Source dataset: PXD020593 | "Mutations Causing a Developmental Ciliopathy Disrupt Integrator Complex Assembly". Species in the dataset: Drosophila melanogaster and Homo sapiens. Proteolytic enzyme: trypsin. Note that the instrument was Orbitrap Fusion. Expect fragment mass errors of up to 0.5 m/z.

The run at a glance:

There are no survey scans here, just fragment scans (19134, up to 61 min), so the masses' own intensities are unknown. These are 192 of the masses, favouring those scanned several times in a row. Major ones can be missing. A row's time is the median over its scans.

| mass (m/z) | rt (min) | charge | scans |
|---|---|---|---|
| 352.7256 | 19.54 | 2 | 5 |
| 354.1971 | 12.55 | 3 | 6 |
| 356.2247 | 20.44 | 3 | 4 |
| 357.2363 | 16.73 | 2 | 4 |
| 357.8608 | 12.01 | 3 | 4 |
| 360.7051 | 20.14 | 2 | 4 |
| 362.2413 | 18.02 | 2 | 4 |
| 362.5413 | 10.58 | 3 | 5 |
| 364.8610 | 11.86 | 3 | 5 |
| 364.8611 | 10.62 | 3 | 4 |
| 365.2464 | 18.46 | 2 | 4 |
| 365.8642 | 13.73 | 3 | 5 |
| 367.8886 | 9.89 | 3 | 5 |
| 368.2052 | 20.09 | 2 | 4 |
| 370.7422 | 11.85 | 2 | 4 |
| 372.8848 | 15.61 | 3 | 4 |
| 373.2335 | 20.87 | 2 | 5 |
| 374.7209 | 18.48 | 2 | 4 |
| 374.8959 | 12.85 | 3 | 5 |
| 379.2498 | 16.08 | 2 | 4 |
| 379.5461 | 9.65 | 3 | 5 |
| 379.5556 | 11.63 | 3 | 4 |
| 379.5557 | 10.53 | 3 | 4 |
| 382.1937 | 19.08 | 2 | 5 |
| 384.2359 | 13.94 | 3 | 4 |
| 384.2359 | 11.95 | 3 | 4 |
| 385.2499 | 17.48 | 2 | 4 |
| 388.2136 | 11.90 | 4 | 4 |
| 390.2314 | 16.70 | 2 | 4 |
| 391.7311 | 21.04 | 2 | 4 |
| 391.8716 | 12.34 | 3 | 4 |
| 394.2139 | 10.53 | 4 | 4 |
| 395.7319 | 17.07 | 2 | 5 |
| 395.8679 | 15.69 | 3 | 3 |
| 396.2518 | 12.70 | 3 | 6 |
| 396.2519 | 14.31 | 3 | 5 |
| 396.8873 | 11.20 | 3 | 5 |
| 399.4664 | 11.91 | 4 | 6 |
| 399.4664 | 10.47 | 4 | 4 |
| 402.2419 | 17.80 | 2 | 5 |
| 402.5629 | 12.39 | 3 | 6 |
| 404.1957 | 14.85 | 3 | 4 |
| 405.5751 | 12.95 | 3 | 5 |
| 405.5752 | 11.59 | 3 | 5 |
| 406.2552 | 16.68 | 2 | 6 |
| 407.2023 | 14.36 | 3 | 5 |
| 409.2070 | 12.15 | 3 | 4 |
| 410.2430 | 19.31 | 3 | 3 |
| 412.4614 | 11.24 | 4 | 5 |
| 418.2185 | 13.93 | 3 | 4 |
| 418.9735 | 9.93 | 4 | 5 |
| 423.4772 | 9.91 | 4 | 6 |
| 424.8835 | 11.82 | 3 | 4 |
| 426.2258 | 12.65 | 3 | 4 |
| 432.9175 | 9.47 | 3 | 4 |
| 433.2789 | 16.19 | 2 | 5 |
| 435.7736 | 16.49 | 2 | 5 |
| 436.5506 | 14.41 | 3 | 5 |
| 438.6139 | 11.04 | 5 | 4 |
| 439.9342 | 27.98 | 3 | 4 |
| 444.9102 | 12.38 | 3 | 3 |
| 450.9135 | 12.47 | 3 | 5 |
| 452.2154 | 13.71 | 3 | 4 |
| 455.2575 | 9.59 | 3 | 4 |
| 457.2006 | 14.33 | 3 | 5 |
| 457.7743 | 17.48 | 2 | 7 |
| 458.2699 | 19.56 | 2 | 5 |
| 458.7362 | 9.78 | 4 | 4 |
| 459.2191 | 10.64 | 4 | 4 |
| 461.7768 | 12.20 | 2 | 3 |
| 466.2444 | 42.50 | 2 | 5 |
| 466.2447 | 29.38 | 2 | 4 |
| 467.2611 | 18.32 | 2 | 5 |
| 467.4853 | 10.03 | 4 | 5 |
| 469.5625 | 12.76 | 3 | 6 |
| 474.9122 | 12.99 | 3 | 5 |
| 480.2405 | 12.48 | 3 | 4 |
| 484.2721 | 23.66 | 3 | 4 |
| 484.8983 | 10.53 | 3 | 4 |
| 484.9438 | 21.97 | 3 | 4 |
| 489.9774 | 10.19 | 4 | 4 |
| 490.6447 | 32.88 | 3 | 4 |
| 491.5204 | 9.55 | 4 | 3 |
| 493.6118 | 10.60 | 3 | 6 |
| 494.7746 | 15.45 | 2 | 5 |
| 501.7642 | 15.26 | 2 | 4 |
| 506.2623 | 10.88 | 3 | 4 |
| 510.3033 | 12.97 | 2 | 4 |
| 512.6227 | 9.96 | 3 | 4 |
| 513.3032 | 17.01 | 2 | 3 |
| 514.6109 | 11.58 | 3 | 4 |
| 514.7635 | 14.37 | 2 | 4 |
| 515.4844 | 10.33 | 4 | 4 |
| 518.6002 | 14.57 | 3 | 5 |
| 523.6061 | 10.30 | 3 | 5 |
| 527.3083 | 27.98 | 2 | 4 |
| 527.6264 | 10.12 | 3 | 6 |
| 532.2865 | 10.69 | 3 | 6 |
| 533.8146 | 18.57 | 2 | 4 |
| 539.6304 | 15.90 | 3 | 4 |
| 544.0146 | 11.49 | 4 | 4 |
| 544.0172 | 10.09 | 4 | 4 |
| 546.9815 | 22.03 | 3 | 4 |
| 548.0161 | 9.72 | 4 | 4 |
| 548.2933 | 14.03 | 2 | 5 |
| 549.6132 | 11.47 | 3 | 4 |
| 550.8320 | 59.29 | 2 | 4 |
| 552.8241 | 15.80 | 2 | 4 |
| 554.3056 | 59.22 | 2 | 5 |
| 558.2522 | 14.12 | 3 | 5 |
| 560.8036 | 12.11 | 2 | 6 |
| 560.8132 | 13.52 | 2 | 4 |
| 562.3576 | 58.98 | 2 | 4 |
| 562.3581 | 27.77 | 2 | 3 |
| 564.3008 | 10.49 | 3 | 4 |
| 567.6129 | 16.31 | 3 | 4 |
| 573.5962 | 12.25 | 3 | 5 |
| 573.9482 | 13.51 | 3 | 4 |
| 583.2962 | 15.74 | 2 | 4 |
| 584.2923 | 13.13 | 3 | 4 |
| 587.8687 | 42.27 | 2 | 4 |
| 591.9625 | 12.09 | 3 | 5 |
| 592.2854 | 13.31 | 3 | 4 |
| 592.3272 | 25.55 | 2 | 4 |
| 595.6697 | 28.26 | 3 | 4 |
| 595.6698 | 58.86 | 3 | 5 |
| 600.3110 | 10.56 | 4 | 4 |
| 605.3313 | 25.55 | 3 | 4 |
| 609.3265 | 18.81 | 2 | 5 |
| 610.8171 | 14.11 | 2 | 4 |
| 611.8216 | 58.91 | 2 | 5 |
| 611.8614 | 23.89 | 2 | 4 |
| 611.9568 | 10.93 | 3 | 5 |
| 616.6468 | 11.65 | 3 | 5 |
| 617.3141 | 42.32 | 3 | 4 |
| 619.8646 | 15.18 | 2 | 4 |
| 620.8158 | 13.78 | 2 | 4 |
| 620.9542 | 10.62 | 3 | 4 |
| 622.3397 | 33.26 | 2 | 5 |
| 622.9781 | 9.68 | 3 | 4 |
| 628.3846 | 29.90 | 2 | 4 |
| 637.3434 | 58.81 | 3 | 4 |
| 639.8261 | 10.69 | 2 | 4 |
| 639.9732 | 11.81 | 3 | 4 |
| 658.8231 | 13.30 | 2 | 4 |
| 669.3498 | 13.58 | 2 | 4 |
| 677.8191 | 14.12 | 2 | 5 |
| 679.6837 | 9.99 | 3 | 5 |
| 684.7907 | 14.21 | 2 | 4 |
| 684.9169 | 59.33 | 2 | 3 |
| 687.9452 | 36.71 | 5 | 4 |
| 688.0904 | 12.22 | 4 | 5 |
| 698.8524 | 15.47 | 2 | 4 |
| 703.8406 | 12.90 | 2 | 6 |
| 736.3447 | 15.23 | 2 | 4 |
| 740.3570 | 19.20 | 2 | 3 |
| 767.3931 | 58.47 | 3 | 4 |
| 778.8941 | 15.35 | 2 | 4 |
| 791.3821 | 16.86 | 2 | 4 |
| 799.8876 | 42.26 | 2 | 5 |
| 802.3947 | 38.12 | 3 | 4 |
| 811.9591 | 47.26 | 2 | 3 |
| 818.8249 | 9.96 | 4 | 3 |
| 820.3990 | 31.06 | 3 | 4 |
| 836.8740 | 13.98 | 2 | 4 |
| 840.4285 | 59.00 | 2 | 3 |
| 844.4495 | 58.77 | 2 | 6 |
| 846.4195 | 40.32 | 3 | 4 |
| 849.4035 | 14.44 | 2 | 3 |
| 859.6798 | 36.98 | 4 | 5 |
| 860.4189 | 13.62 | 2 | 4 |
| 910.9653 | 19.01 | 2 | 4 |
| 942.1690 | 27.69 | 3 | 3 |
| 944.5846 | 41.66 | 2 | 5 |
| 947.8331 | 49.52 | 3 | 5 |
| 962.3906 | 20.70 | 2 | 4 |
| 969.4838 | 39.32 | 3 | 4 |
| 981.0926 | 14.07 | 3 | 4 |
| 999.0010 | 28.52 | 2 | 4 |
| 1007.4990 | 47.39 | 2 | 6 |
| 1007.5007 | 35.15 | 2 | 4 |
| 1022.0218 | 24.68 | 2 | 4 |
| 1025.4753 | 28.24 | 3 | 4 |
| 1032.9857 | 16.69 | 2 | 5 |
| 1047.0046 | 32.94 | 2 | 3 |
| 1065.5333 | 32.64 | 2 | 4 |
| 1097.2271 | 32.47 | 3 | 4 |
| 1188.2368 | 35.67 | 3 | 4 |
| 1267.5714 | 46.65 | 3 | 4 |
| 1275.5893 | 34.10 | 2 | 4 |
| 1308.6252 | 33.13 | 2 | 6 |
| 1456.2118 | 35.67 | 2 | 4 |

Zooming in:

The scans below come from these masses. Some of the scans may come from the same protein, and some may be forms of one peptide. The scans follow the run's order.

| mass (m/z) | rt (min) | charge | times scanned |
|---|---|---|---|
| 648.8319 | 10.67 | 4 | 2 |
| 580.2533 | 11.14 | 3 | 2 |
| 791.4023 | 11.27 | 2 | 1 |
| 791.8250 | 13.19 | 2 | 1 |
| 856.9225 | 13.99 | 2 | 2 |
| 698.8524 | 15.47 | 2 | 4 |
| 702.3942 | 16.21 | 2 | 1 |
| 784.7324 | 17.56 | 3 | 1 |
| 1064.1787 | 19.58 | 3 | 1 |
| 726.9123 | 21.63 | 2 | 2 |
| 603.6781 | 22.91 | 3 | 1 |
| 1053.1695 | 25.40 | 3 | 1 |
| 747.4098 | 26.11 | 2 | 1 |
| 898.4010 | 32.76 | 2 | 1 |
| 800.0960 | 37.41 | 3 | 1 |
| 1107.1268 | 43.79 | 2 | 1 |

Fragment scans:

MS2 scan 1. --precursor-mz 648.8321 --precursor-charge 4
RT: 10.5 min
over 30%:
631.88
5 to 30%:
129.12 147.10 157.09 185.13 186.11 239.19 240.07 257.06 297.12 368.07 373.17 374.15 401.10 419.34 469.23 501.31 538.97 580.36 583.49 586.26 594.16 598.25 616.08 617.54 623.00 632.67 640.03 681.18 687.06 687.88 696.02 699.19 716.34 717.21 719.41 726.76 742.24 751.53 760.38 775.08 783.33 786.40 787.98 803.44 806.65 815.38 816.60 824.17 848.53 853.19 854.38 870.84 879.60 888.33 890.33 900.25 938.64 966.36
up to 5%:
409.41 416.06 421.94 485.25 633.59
Best candidate: LAGSGTETTQQQQPAQLHSQKPEK (near certain, 99%)
Protein: Survival of motor neuron-related-splicing factor 30 (Tdrd3, Q9VUH8)
Peaks accounted for: y1-H2O (129.12); y1 (147.10); a2 (157.09); b2 (185.13); b5-H2O (368.07); y3 (373.17); y3+i (374.15); b6-H2O (469.23); y4 (501.31); y10^2 (583.49); b7-H2O (598.25); y11^2 (631.88); y12-H2O^2 (687.06); y12^2 (696.02); y6 (716.34); y14^2 (824.17); y7 (853.19); y7+i (854.38); b17^2 (870.84); y16^2 (938.64); y8 (966.36)

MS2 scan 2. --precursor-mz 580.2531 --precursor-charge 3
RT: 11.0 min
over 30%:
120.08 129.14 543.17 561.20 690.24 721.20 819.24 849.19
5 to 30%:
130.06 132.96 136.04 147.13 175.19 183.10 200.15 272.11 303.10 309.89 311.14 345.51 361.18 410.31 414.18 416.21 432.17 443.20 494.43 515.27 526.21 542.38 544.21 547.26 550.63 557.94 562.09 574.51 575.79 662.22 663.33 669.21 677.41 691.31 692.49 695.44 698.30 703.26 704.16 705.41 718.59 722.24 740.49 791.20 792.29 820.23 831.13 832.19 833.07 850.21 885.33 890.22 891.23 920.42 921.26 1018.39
Best candidate: RQEEFEAQC[Carbamidomethyl]EEQR (near certain, 99%)
Protein: LD41464p (Dmel\CG17002, Q7JQT8)
Peaks accounted for: imm F (120.08); a1 (129.14); y1 (175.19); b4^2 (272.11); y2 (303.10); b5^2 (345.51); y5^2 (361.18); b6^2 (410.31); b3 (414.18); y3 (432.17); b4 (543.17); y4 (561.20); y4+i (562.09); parent-H2O^3 (574.51); a5 (662.22); b5 (690.24); b5+i (691.31); y5-H2O (703.26); y5 (721.20); y5+i (722.24); b6 (819.24); b6+i (820.23); y6 (849.19); y6+i (850.21); y7 (920.42); y7+i (921.26); b8 (1018.39)

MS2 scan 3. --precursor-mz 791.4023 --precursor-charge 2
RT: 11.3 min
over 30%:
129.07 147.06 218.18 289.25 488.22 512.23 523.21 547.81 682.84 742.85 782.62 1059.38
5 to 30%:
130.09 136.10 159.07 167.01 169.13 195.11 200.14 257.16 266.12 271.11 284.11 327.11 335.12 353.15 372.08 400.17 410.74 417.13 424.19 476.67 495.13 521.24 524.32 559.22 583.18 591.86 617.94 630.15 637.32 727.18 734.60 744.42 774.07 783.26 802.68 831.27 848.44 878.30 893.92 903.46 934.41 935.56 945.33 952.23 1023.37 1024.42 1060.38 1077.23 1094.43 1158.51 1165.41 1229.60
Best candidate: PPASAVNNSNAAAQAAK (near certain, 99%)
Protein: LD41464p (Dmel\CG17002, Q7JQT8)
Peaks accounted for: y1-H2O (129.07); y1 (147.06); a2 (167.01); b2 (195.11); y2 (218.18); b3 (266.12); y3-H2O (271.11); y3 (289.25); b4-H2O (335.12); b4 (353.15); y4-NH3 (400.17); y4 (417.13); b5 (424.19); y5 (488.22); a6 (495.13); b6 (523.21); b6+i (524.32); y6 (559.22); y7 (630.15); b7 (637.32); y16^2 (742.85); y8 (744.42); parent-H2O^2 (782.62); y9 (831.27); b10-H2O (934.41); y10 (945.33); b10 (952.23); b11 (1023.37); b11+i (1024.42); y11 (1059.38); y11+i (1060.38); b12 (1094.43); y12 (1158.51); b13 (1165.41); y13 (1229.60)

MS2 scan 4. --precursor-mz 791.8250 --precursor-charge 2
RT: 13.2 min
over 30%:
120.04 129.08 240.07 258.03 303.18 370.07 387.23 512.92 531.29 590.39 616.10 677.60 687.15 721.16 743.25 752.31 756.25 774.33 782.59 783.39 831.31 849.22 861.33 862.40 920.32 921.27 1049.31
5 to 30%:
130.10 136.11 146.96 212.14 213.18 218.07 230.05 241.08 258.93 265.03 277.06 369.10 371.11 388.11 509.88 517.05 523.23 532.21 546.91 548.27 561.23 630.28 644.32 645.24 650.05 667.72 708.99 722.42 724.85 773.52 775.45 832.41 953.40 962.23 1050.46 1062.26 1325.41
Against scan 2, this peptide measures about 156.10 Da lighter. Recurring here: scan 2's y2, y4, y5, y6 and y7. Shifted by that mass: that scan's b3 to 258.03 (b2 here), b4 to 387.23 (b3 here).
Best candidate: QEEFEAQC[Carbamidomethyl]EEQR (near certain, 99%)
Protein: LD41464p (Dmel\CG17002, Q7JQT8)
Peaks accounted for: imm F (120.04); a2 (230.05); b2-H2O (240.07); b2 (258.03); y2 (303.18); b3-H2O (369.10); b3-NH3 (370.07); b3 (387.23); b4-NH3 (517.05); y4 (561.23); b5-H2O (645.24); y5 (721.16); parent-H2O^2 (782.59); y6 (849.22); y7 (920.32); y7+i (921.27); y8 (1049.31); y8+i (1050.46); y10 (1325.41)

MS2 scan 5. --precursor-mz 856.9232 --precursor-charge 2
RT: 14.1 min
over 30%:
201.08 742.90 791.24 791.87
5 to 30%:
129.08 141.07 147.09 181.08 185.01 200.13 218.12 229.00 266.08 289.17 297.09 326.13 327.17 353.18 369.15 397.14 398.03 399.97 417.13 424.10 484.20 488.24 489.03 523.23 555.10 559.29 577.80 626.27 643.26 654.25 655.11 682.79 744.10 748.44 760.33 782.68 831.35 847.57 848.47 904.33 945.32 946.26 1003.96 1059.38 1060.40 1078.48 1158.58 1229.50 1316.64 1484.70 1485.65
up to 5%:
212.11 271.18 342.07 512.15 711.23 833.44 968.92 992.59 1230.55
Compared with scan 3, this peptide measures about 131.04 Da heavier. Shared peaks include scan 3's y5, y6, y9, y10, y11, y12, y13 and y16^2. Shifted by that mass: scan 3's b2 to 326.13 (b3 here), b3 to 397.14 (b4 here), b4 to 484.20 (b5 here), b5 to 555.10 (b6 here), b6 to 654.25 (b7 here).
Best candidate: MPPASAVNNSNAAAQAAK (near certain, 99%)
Protein: LD41464p (Dmel\CG17002, Q7JQT8)
Peaks accounted for: y1-H2O (129.08); y1 (147.09); y2-H2O (200.13); a2 (201.08); y2 (218.12); b2 (229.00); y3-H2O (271.18); y3 (289.17); b3 (326.13); a4 (369.15); b4 (397.14); y4 (417.13); b5 (484.20); y5 (488.24); b6 (555.10); y6 (559.29); a7 (626.27); b7 (654.25); b7+i (655.11); y16^2 (742.90); y17^2 (791.24); y9 (831.35); y10 (945.32); y10+i (946.26); y11 (1059.38); y11+i (1060.40); y12 (1158.58); y13 (1229.50); y13+i (1230.55); y14 (1316.64); y16 (1484.70); y16+i (1485.65)

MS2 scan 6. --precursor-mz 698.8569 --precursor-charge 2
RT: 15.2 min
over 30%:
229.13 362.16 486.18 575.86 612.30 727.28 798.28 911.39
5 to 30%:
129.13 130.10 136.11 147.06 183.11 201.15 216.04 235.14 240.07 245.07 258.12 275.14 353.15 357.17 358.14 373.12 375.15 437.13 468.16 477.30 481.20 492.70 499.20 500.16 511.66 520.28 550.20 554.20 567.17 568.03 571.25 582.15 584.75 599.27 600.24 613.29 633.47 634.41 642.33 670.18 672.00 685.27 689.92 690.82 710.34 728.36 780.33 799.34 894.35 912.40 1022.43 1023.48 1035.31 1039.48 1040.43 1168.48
Best candidate: LDEQLADLHSQK (near certain, 99%)
Protein: LD41464p (Dmel\CG17002, Q7JQT8)
Peaks accounted for: y1-H2O (129.13); y1 (147.06); a2 (201.15); b2 (229.13); y2-NH3 (258.12); y2 (275.14); b3 (358.14); y3 (362.16); b4-H2O (468.16); y4-H2O (481.20); b4 (486.18); y4 (499.20); y4+i (500.16); y9^2 (520.28); a5 (571.25); y10-H2O^2 (575.86); b5-NH3 (582.15); y10^2 (584.75); b5 (599.27); y5 (612.30); y5+i (613.29); y11^2 or a6 (642.33); b6 (670.18); parent-H2O^2 (689.92); y6-NH3 (710.34); y6 (727.28); y6+i (728.36); y7-H2O (780.33); y7 (798.28); y7+i (799.34); y8-NH3 (894.35); y8 (911.39); y8+i (912.40); y9-NH3 (1022.43); y9-NH3+i (1023.48); y9 (1039.48); y9+i (1040.43); y10 (1168.48)

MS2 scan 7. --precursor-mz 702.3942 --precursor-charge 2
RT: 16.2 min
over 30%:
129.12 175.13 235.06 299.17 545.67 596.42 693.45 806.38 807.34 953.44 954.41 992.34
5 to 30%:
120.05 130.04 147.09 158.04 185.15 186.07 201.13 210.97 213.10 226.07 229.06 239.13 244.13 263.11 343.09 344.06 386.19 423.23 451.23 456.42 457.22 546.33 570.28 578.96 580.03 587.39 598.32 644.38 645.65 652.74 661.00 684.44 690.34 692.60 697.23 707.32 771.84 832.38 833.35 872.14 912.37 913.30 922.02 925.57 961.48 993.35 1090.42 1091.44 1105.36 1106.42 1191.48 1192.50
Best candidate: LVTHFVQEFKR (near certain, 99%)
Protein: Heat shock 70 kDa protein cognate 4 (Hsc70-4, P11147)
Peaks accounted for: imm F (120.05); y1-NH3 (158.04); y1 (175.13); a2 (185.15); b2 (213.10); a4 (423.23); b4 (451.23); y8^2 (545.67); a5 (570.28); y9^2 (596.42); b5 (598.32); y5-NH3 (690.34); parent-H2O^2 (693.45); b6 (697.23); y5 (707.32); y6 (806.38); y6+i (807.34); y7 (953.44); y8 (1090.42); y8+i (1091.44); y9 (1191.48); y9+i (1192.50)

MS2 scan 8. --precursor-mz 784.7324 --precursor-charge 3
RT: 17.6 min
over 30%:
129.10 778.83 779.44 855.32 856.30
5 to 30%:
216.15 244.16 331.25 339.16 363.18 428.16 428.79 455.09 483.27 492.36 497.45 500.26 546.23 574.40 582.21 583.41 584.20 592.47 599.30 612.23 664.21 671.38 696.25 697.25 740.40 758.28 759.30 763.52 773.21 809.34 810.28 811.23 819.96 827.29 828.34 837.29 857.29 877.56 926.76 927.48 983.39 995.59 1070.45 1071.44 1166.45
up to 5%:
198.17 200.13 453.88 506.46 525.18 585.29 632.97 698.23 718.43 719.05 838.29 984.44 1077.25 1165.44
Best candidate: QAYHVDLPSATVSKPPDSQSPK (near certain, 99%)
Protein: LD41464p (Dmel\CG17002, Q7JQT8)
Peaks accounted for: y1-H2O (129.10); b2 (200.13); y2 (244.16); b3 (363.18); y8^2 (428.16); y9^2 (492.36); b4 (500.26); y5 (546.23); b5-NH3 (582.21); b11-H2O^2 (583.41); b5 (599.30); y19^3 (664.21); y13^2 (671.38); b6-H2O (696.25); b6-NH3 (697.25); b6-NH3+i (698.23); y7 (758.28); y7+i (759.30); y15^2 (763.52); parent-H2O^3 (778.83); b7-H2O (809.34); b7-NH3 (810.28); b7-NH3+i (811.23); y16^2 (819.96); b7 (827.29); b7+i (828.34); y8 (855.32); y8+i (856.30); y17^2 (877.56); y18^2 (927.48); y9 (983.39); y9+i (984.44); y19^2 (995.59); y10 (1070.45); y10+i (1071.44); b11-H2O (1165.44); b11-NH3 (1166.45)

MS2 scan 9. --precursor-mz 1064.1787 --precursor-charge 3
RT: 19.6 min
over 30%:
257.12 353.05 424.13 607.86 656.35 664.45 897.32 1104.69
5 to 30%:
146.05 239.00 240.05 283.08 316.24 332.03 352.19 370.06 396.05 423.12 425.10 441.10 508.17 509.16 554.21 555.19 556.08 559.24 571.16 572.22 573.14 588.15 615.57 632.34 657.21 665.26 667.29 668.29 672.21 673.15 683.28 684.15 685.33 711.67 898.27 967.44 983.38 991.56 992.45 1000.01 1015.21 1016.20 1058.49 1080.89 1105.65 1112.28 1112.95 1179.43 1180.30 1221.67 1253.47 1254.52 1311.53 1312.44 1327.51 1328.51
Best candidate: QQLAMLPGQPGAPSGSGSAQPPPGQQM[Oxidation]HYTR (very likely, 90%)
Protein: LD41464p (Dmel\CG17002, Q7JQT8)
Peaks accounted for: b2-H2O (239.00); b2-NH3 (240.05); b2 (257.12); b3-H2O (352.19); b3-NH3 (353.05); b3 (370.06); b4-H2O (423.12); b4-NH3 (424.13); b4-NH3+i (425.10); b4 (441.10); b5-H2O (554.21); b5-NH3 (555.19); b5-NH3+i (556.08); y4-NH3 (559.24); y11^2 (664.45); b6-H2O or y19^3 (667.29); b6 (685.33); b9 (967.44); y19^2 (1000.01); parent-H2O^3 (1058.49); y22^2 (1112.95); y25^2 (1253.47); y11 (1327.51); y11+i (1328.51)

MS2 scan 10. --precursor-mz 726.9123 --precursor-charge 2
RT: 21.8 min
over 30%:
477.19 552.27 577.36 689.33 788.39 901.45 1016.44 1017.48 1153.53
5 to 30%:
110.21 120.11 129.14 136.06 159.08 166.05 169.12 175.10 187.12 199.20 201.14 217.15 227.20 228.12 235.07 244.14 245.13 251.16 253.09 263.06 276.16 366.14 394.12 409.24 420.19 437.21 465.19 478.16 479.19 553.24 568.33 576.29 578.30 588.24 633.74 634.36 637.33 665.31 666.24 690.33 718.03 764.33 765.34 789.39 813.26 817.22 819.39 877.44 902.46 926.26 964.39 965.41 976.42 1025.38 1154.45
Best candidate: SVIHDIVLVGGSTR (near certain, 99%)
Protein: Heat shock 70 kDa protein cognate 4 (Hsc70-4, P11147)
Peaks accounted for: imm H (110.21); a2 (159.08); b2-H2O (169.12); y1 (175.10); b2 (187.12); y2 (276.16); a4 (409.24); y4 (420.19); b4 (437.21); y5 (477.19); y5+i (478.16); b5 (552.27); b5+i (553.24); y11-H2O^2 (568.33); y6 (576.29); y11^2 (577.36); y12^2 (633.74); a6 (637.33); b6 (665.31); b6+i (666.24); y7 (689.33); y7+i (690.33); parent-H2O^2 (718.03); b7 (764.33); b7+i (765.34); y8 (788.39); y8+i (789.39); b8 (877.44); y9 (901.45); y9+i (902.46); b9 (976.42); y10 (1016.44); y10+i (1017.48); y11 (1153.53); y11+i (1154.45)

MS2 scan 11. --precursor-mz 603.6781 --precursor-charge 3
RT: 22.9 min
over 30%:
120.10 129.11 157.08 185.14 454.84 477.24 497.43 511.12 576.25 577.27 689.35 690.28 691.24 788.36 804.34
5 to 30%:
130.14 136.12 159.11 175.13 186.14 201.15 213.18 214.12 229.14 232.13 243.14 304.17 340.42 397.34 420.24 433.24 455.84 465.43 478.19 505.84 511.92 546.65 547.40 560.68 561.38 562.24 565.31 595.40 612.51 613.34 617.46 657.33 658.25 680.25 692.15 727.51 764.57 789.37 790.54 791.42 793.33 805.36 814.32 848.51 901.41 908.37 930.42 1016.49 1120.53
Relative to scan 10, this peptide measures about 356.20 Da heavier. Recurring here: scan 10's y1, y4, y5, y6, y7, y8, y9 and y10. Shifted by that mass: scan 10's b4 to 793.33 (b7 here), b5 to 908.37 (b8 here), b7 to 1120.53 (b10 here).
Best candidate: LDKSVIHDIVLVGGSTR (near certain, 99%)
Protein: Heat shock 70 kDa protein cognate 4 (Hsc70-4, P11147)
Peaks accounted for: y1-H2O (157.08); y1 (175.13); a2 (201.15); b2 (229.14); b7^2 (397.34); y4 (420.24); b8^2 (454.84); y5 (477.24); y5+i (478.19); b9^2 (511.12); y6 (576.25); b11^2 (617.46); y7 (689.35); y7+i (690.28); y8 (788.36); y8+i (789.37); y15^2 (791.42); b7 (793.33); y16^2 (848.51); y9 (901.41); b8 (908.37); y10 (1016.49); b10 (1120.53)

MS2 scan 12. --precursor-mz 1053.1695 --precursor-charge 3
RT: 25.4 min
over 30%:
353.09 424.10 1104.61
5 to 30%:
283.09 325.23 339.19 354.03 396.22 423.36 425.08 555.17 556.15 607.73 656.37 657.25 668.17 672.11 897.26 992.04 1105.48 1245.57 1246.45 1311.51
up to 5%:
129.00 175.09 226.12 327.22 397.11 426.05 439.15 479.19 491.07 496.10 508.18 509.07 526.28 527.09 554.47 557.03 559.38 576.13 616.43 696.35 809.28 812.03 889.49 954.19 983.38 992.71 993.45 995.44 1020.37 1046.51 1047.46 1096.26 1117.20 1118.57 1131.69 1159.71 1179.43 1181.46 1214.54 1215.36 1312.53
Best candidate: [Gln->pyro-Glu]-QQLAMLPGQPGAPSGSGSAQPPPGQQMHYTR (near certain, 99%)
Protein: LD41464p (Dmel\CG17002, Q7JQT8)
Peaks accounted for: y1 (175.09); b3 (353.09); b4 (424.10); b4+i (425.08); y3 (439.15); b5 (555.17); b5+i (556.15); y4 (576.13); y10^2 (607.73); y11^2 (656.37); b6 (668.17); y19^2 (992.04); y8 (1020.37); y22^2 (1104.61); y10 (1214.54); y10+i (1215.36); y25^2 (1245.57); y11 (1311.51); y11+i (1312.53)

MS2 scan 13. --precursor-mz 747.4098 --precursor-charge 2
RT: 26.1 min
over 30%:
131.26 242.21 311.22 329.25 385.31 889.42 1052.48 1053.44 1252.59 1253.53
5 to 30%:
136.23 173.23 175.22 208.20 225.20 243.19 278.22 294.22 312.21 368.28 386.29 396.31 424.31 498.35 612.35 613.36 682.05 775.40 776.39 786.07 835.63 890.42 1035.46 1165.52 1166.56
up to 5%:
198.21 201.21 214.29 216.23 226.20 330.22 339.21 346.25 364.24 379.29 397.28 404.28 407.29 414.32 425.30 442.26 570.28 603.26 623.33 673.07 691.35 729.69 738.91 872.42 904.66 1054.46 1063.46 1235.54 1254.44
Best candidate: LQSIYNYNLPLR (near certain, 99%)
Protein: LD41464p (Dmel\CG17002, Q7JQT8)
Peaks accounted for: imm Y (136.23); y1 (175.22); a2 (214.29); b2-NH3 (225.20); b2 (242.21); b3-H2O (311.22); b3 (329.25); y3-NH3 (368.28); y3 (385.31); y3+i (386.29); a4 (414.32); b4-H2O (424.31); b4 (442.26); y4 (498.35); y5 (612.35); y5+i (613.36); y11-H2O^2 (682.05); y6 (775.40); y6+i (776.39); y7-NH3 (872.42); y7 (889.42); y7+i (890.42); y8-NH3 (1035.46); y8 (1052.48); y8+i (1053.44); y9 (1165.52); y9+i (1166.56); y10-NH3 (1235.54); y10 (1252.59); y10+i (1253.53)

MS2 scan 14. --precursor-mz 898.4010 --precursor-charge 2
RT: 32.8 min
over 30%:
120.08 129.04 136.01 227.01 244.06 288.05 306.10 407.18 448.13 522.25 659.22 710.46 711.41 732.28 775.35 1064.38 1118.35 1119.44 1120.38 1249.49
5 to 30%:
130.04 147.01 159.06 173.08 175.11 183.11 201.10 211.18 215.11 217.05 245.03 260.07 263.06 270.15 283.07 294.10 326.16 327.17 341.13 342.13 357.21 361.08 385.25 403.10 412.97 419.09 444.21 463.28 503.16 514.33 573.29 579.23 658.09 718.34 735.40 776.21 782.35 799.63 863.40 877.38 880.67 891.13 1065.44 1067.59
Best candidate: DQFGMVPGDAWMWQK (very likely, 90%)
Protein: Survival of motor neuron-related-splicing factor 30 (Tdrd3, Q9VUH8)
Peaks accounted for: imm F (120.08); y1-H2O (129.04); y1 (147.01); imm W (159.06); b2-NH3 (227.01); b2 (244.06); y3-NH3 (444.21); b4 (448.13); b5 (579.23); b7 (775.35); b7+i (776.21); y9 (1118.35)

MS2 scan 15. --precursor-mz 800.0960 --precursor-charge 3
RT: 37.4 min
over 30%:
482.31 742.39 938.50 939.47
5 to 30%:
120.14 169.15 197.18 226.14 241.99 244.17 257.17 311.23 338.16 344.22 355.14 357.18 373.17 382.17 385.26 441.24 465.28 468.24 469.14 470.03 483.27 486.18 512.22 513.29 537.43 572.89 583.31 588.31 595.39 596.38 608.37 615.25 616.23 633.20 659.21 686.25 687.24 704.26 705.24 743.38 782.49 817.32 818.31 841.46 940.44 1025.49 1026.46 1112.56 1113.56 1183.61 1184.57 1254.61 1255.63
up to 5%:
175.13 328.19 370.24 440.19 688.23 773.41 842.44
Best candidate: ENELFAIQQAAASSPVFLPPLR (near certain, 99%)
Protein: LD41464p (Dmel\CG17002, Q7JQT8)
Peaks accounted for: imm F (120.14); y1 (175.13); b2 (244.17); b3-H2O (355.14); b3 (373.17); y3 (385.26); y4-NH3 (465.28); b4-H2O (468.24); y4 (482.31); y4+i (483.27); b4 (486.18); b10^2 (572.89); y11-H2O^2 (583.31); y5 (595.39); y5+i (596.38); b11^2 (608.37); b5-H2O (615.25); b5 (633.20); b6-H2O (686.25); b13^2 or b6-NH3 (687.24); b6 (704.26); b6+i (705.24); y6 (742.39); y6+i (743.38); y15-H2O^2 (782.49); b7 (817.32); b7+i (818.31); y7 (841.46); y7+i (842.44); y8 (938.50); y8+i (939.47); y9 (1025.49); y9+i (1026.46); y10 (1112.56); y10+i (1113.56); y11 (1183.61); y11+i (1184.57); y12 (1254.61); y12+i (1255.63)

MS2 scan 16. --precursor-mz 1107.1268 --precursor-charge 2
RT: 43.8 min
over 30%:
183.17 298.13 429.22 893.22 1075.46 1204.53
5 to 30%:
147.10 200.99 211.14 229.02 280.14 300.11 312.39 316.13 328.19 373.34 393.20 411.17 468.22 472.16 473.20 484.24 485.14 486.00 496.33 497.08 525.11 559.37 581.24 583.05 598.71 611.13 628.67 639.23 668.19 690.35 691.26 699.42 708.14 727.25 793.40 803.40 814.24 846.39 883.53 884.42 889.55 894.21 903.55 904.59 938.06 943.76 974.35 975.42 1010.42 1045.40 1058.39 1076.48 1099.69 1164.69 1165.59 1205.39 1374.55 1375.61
Best candidate: LDVTPLSLGIETAGGVMSVLIK (near certain, 99%)
Protein: Heat shock 70 kDa protein cognate 4 (Hsc70-4, P11147)
Peaks accounted for: y1 (147.10); b2-H2O (211.14); b2 (229.02); a3 (300.11); b3 (328.19); y3 (373.34); b4-H2O (411.17); b4 (429.22); y5 (559.37); b6 (639.23); y6 (690.35); y6+i (691.26); y8 (846.39); y18^2 (893.22); y9 (903.55); y9+i (904.59); y19^2 (943.76); y11 (1075.46); y11+i (1076.48); y12 (1204.53); y12+i (1205.39)

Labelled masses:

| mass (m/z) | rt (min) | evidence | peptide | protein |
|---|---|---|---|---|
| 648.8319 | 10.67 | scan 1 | LAGSGTETTQQQQPAQLHSQKPEK | Tdrd3 |
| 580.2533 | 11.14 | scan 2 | RQEEFEAQC[Carbamidomethyl]EEQR | LD41464p (Q7JQT8) |
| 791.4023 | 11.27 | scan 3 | PPASAVNNSNAAAQAAK | LD41464p (Q7JQT8) |
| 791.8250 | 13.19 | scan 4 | QEEFEAQC[Carbamidomethyl]EEQR | LD41464p (Q7JQT8) |
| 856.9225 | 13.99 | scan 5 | MPPASAVNNSNAAAQAAK | LD41464p (Q7JQT8) |
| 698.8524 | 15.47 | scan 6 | LDEQLADLHSQK | LD41464p (Q7JQT8) |
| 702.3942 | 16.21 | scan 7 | LVTHFVQEFKR | Hsc70-4 |
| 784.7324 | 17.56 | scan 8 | QAYHVDLPSATVSKPPDSQSPK | LD41464p (Q7JQT8) |
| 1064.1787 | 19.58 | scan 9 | QQLAMLPGQPGAPSGSGSAQPPPGQQM[Oxidation]HYTR | LD41464p (Q7JQT8) |
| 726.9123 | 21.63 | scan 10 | SVIHDIVLVGGSTR | Hsc70-4 |
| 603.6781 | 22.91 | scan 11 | LDKSVIHDIVLVGGSTR | Hsc70-4 |
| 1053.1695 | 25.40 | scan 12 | [Gln->pyro-Glu]-QQLAMLPGQPGAPSGSGSAQPPPGQQMHYTR | LD41464p (Q7JQT8) |
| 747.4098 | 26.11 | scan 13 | LQSIYNYNLPLR | LD41464p (Q7JQT8) |
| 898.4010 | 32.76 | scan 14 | DQFGMVPGDAWMWQK | Tdrd3 |
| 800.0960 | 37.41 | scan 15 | ENELFAIQQAAASSPVFLPPLR | LD41464p (Q7JQT8) |
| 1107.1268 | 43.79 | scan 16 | LDVTPLSLGIETAGGVMSVLIK | Hsc70-4 |

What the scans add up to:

- Scans 1 and 14: 2 peptides of Survival of motor neuron-related-splicing factor 30 (Tdrd3, Q9VUH8). These scans cover residues 600-623 and 720-734 of its 836 residues.
- Scans 2, 3, 4, 5, 6, 8, 9, 12, 13 and 15: 9 peptides of LD41464p (Dmel\CG17002, Q7JQT8). These scans cover residues 1-18, 40-52, 78-89, 112-133, 225-258 and 388-418 of its 421 residues.
- Scans 7, 10, 11 and 16: 4 peptides of Heat shock 70 kDa protein cognate 4 (Hsc70-4, P11147). These scans cover residues 237-247, 326-342 and 394-415 of its 651 residues.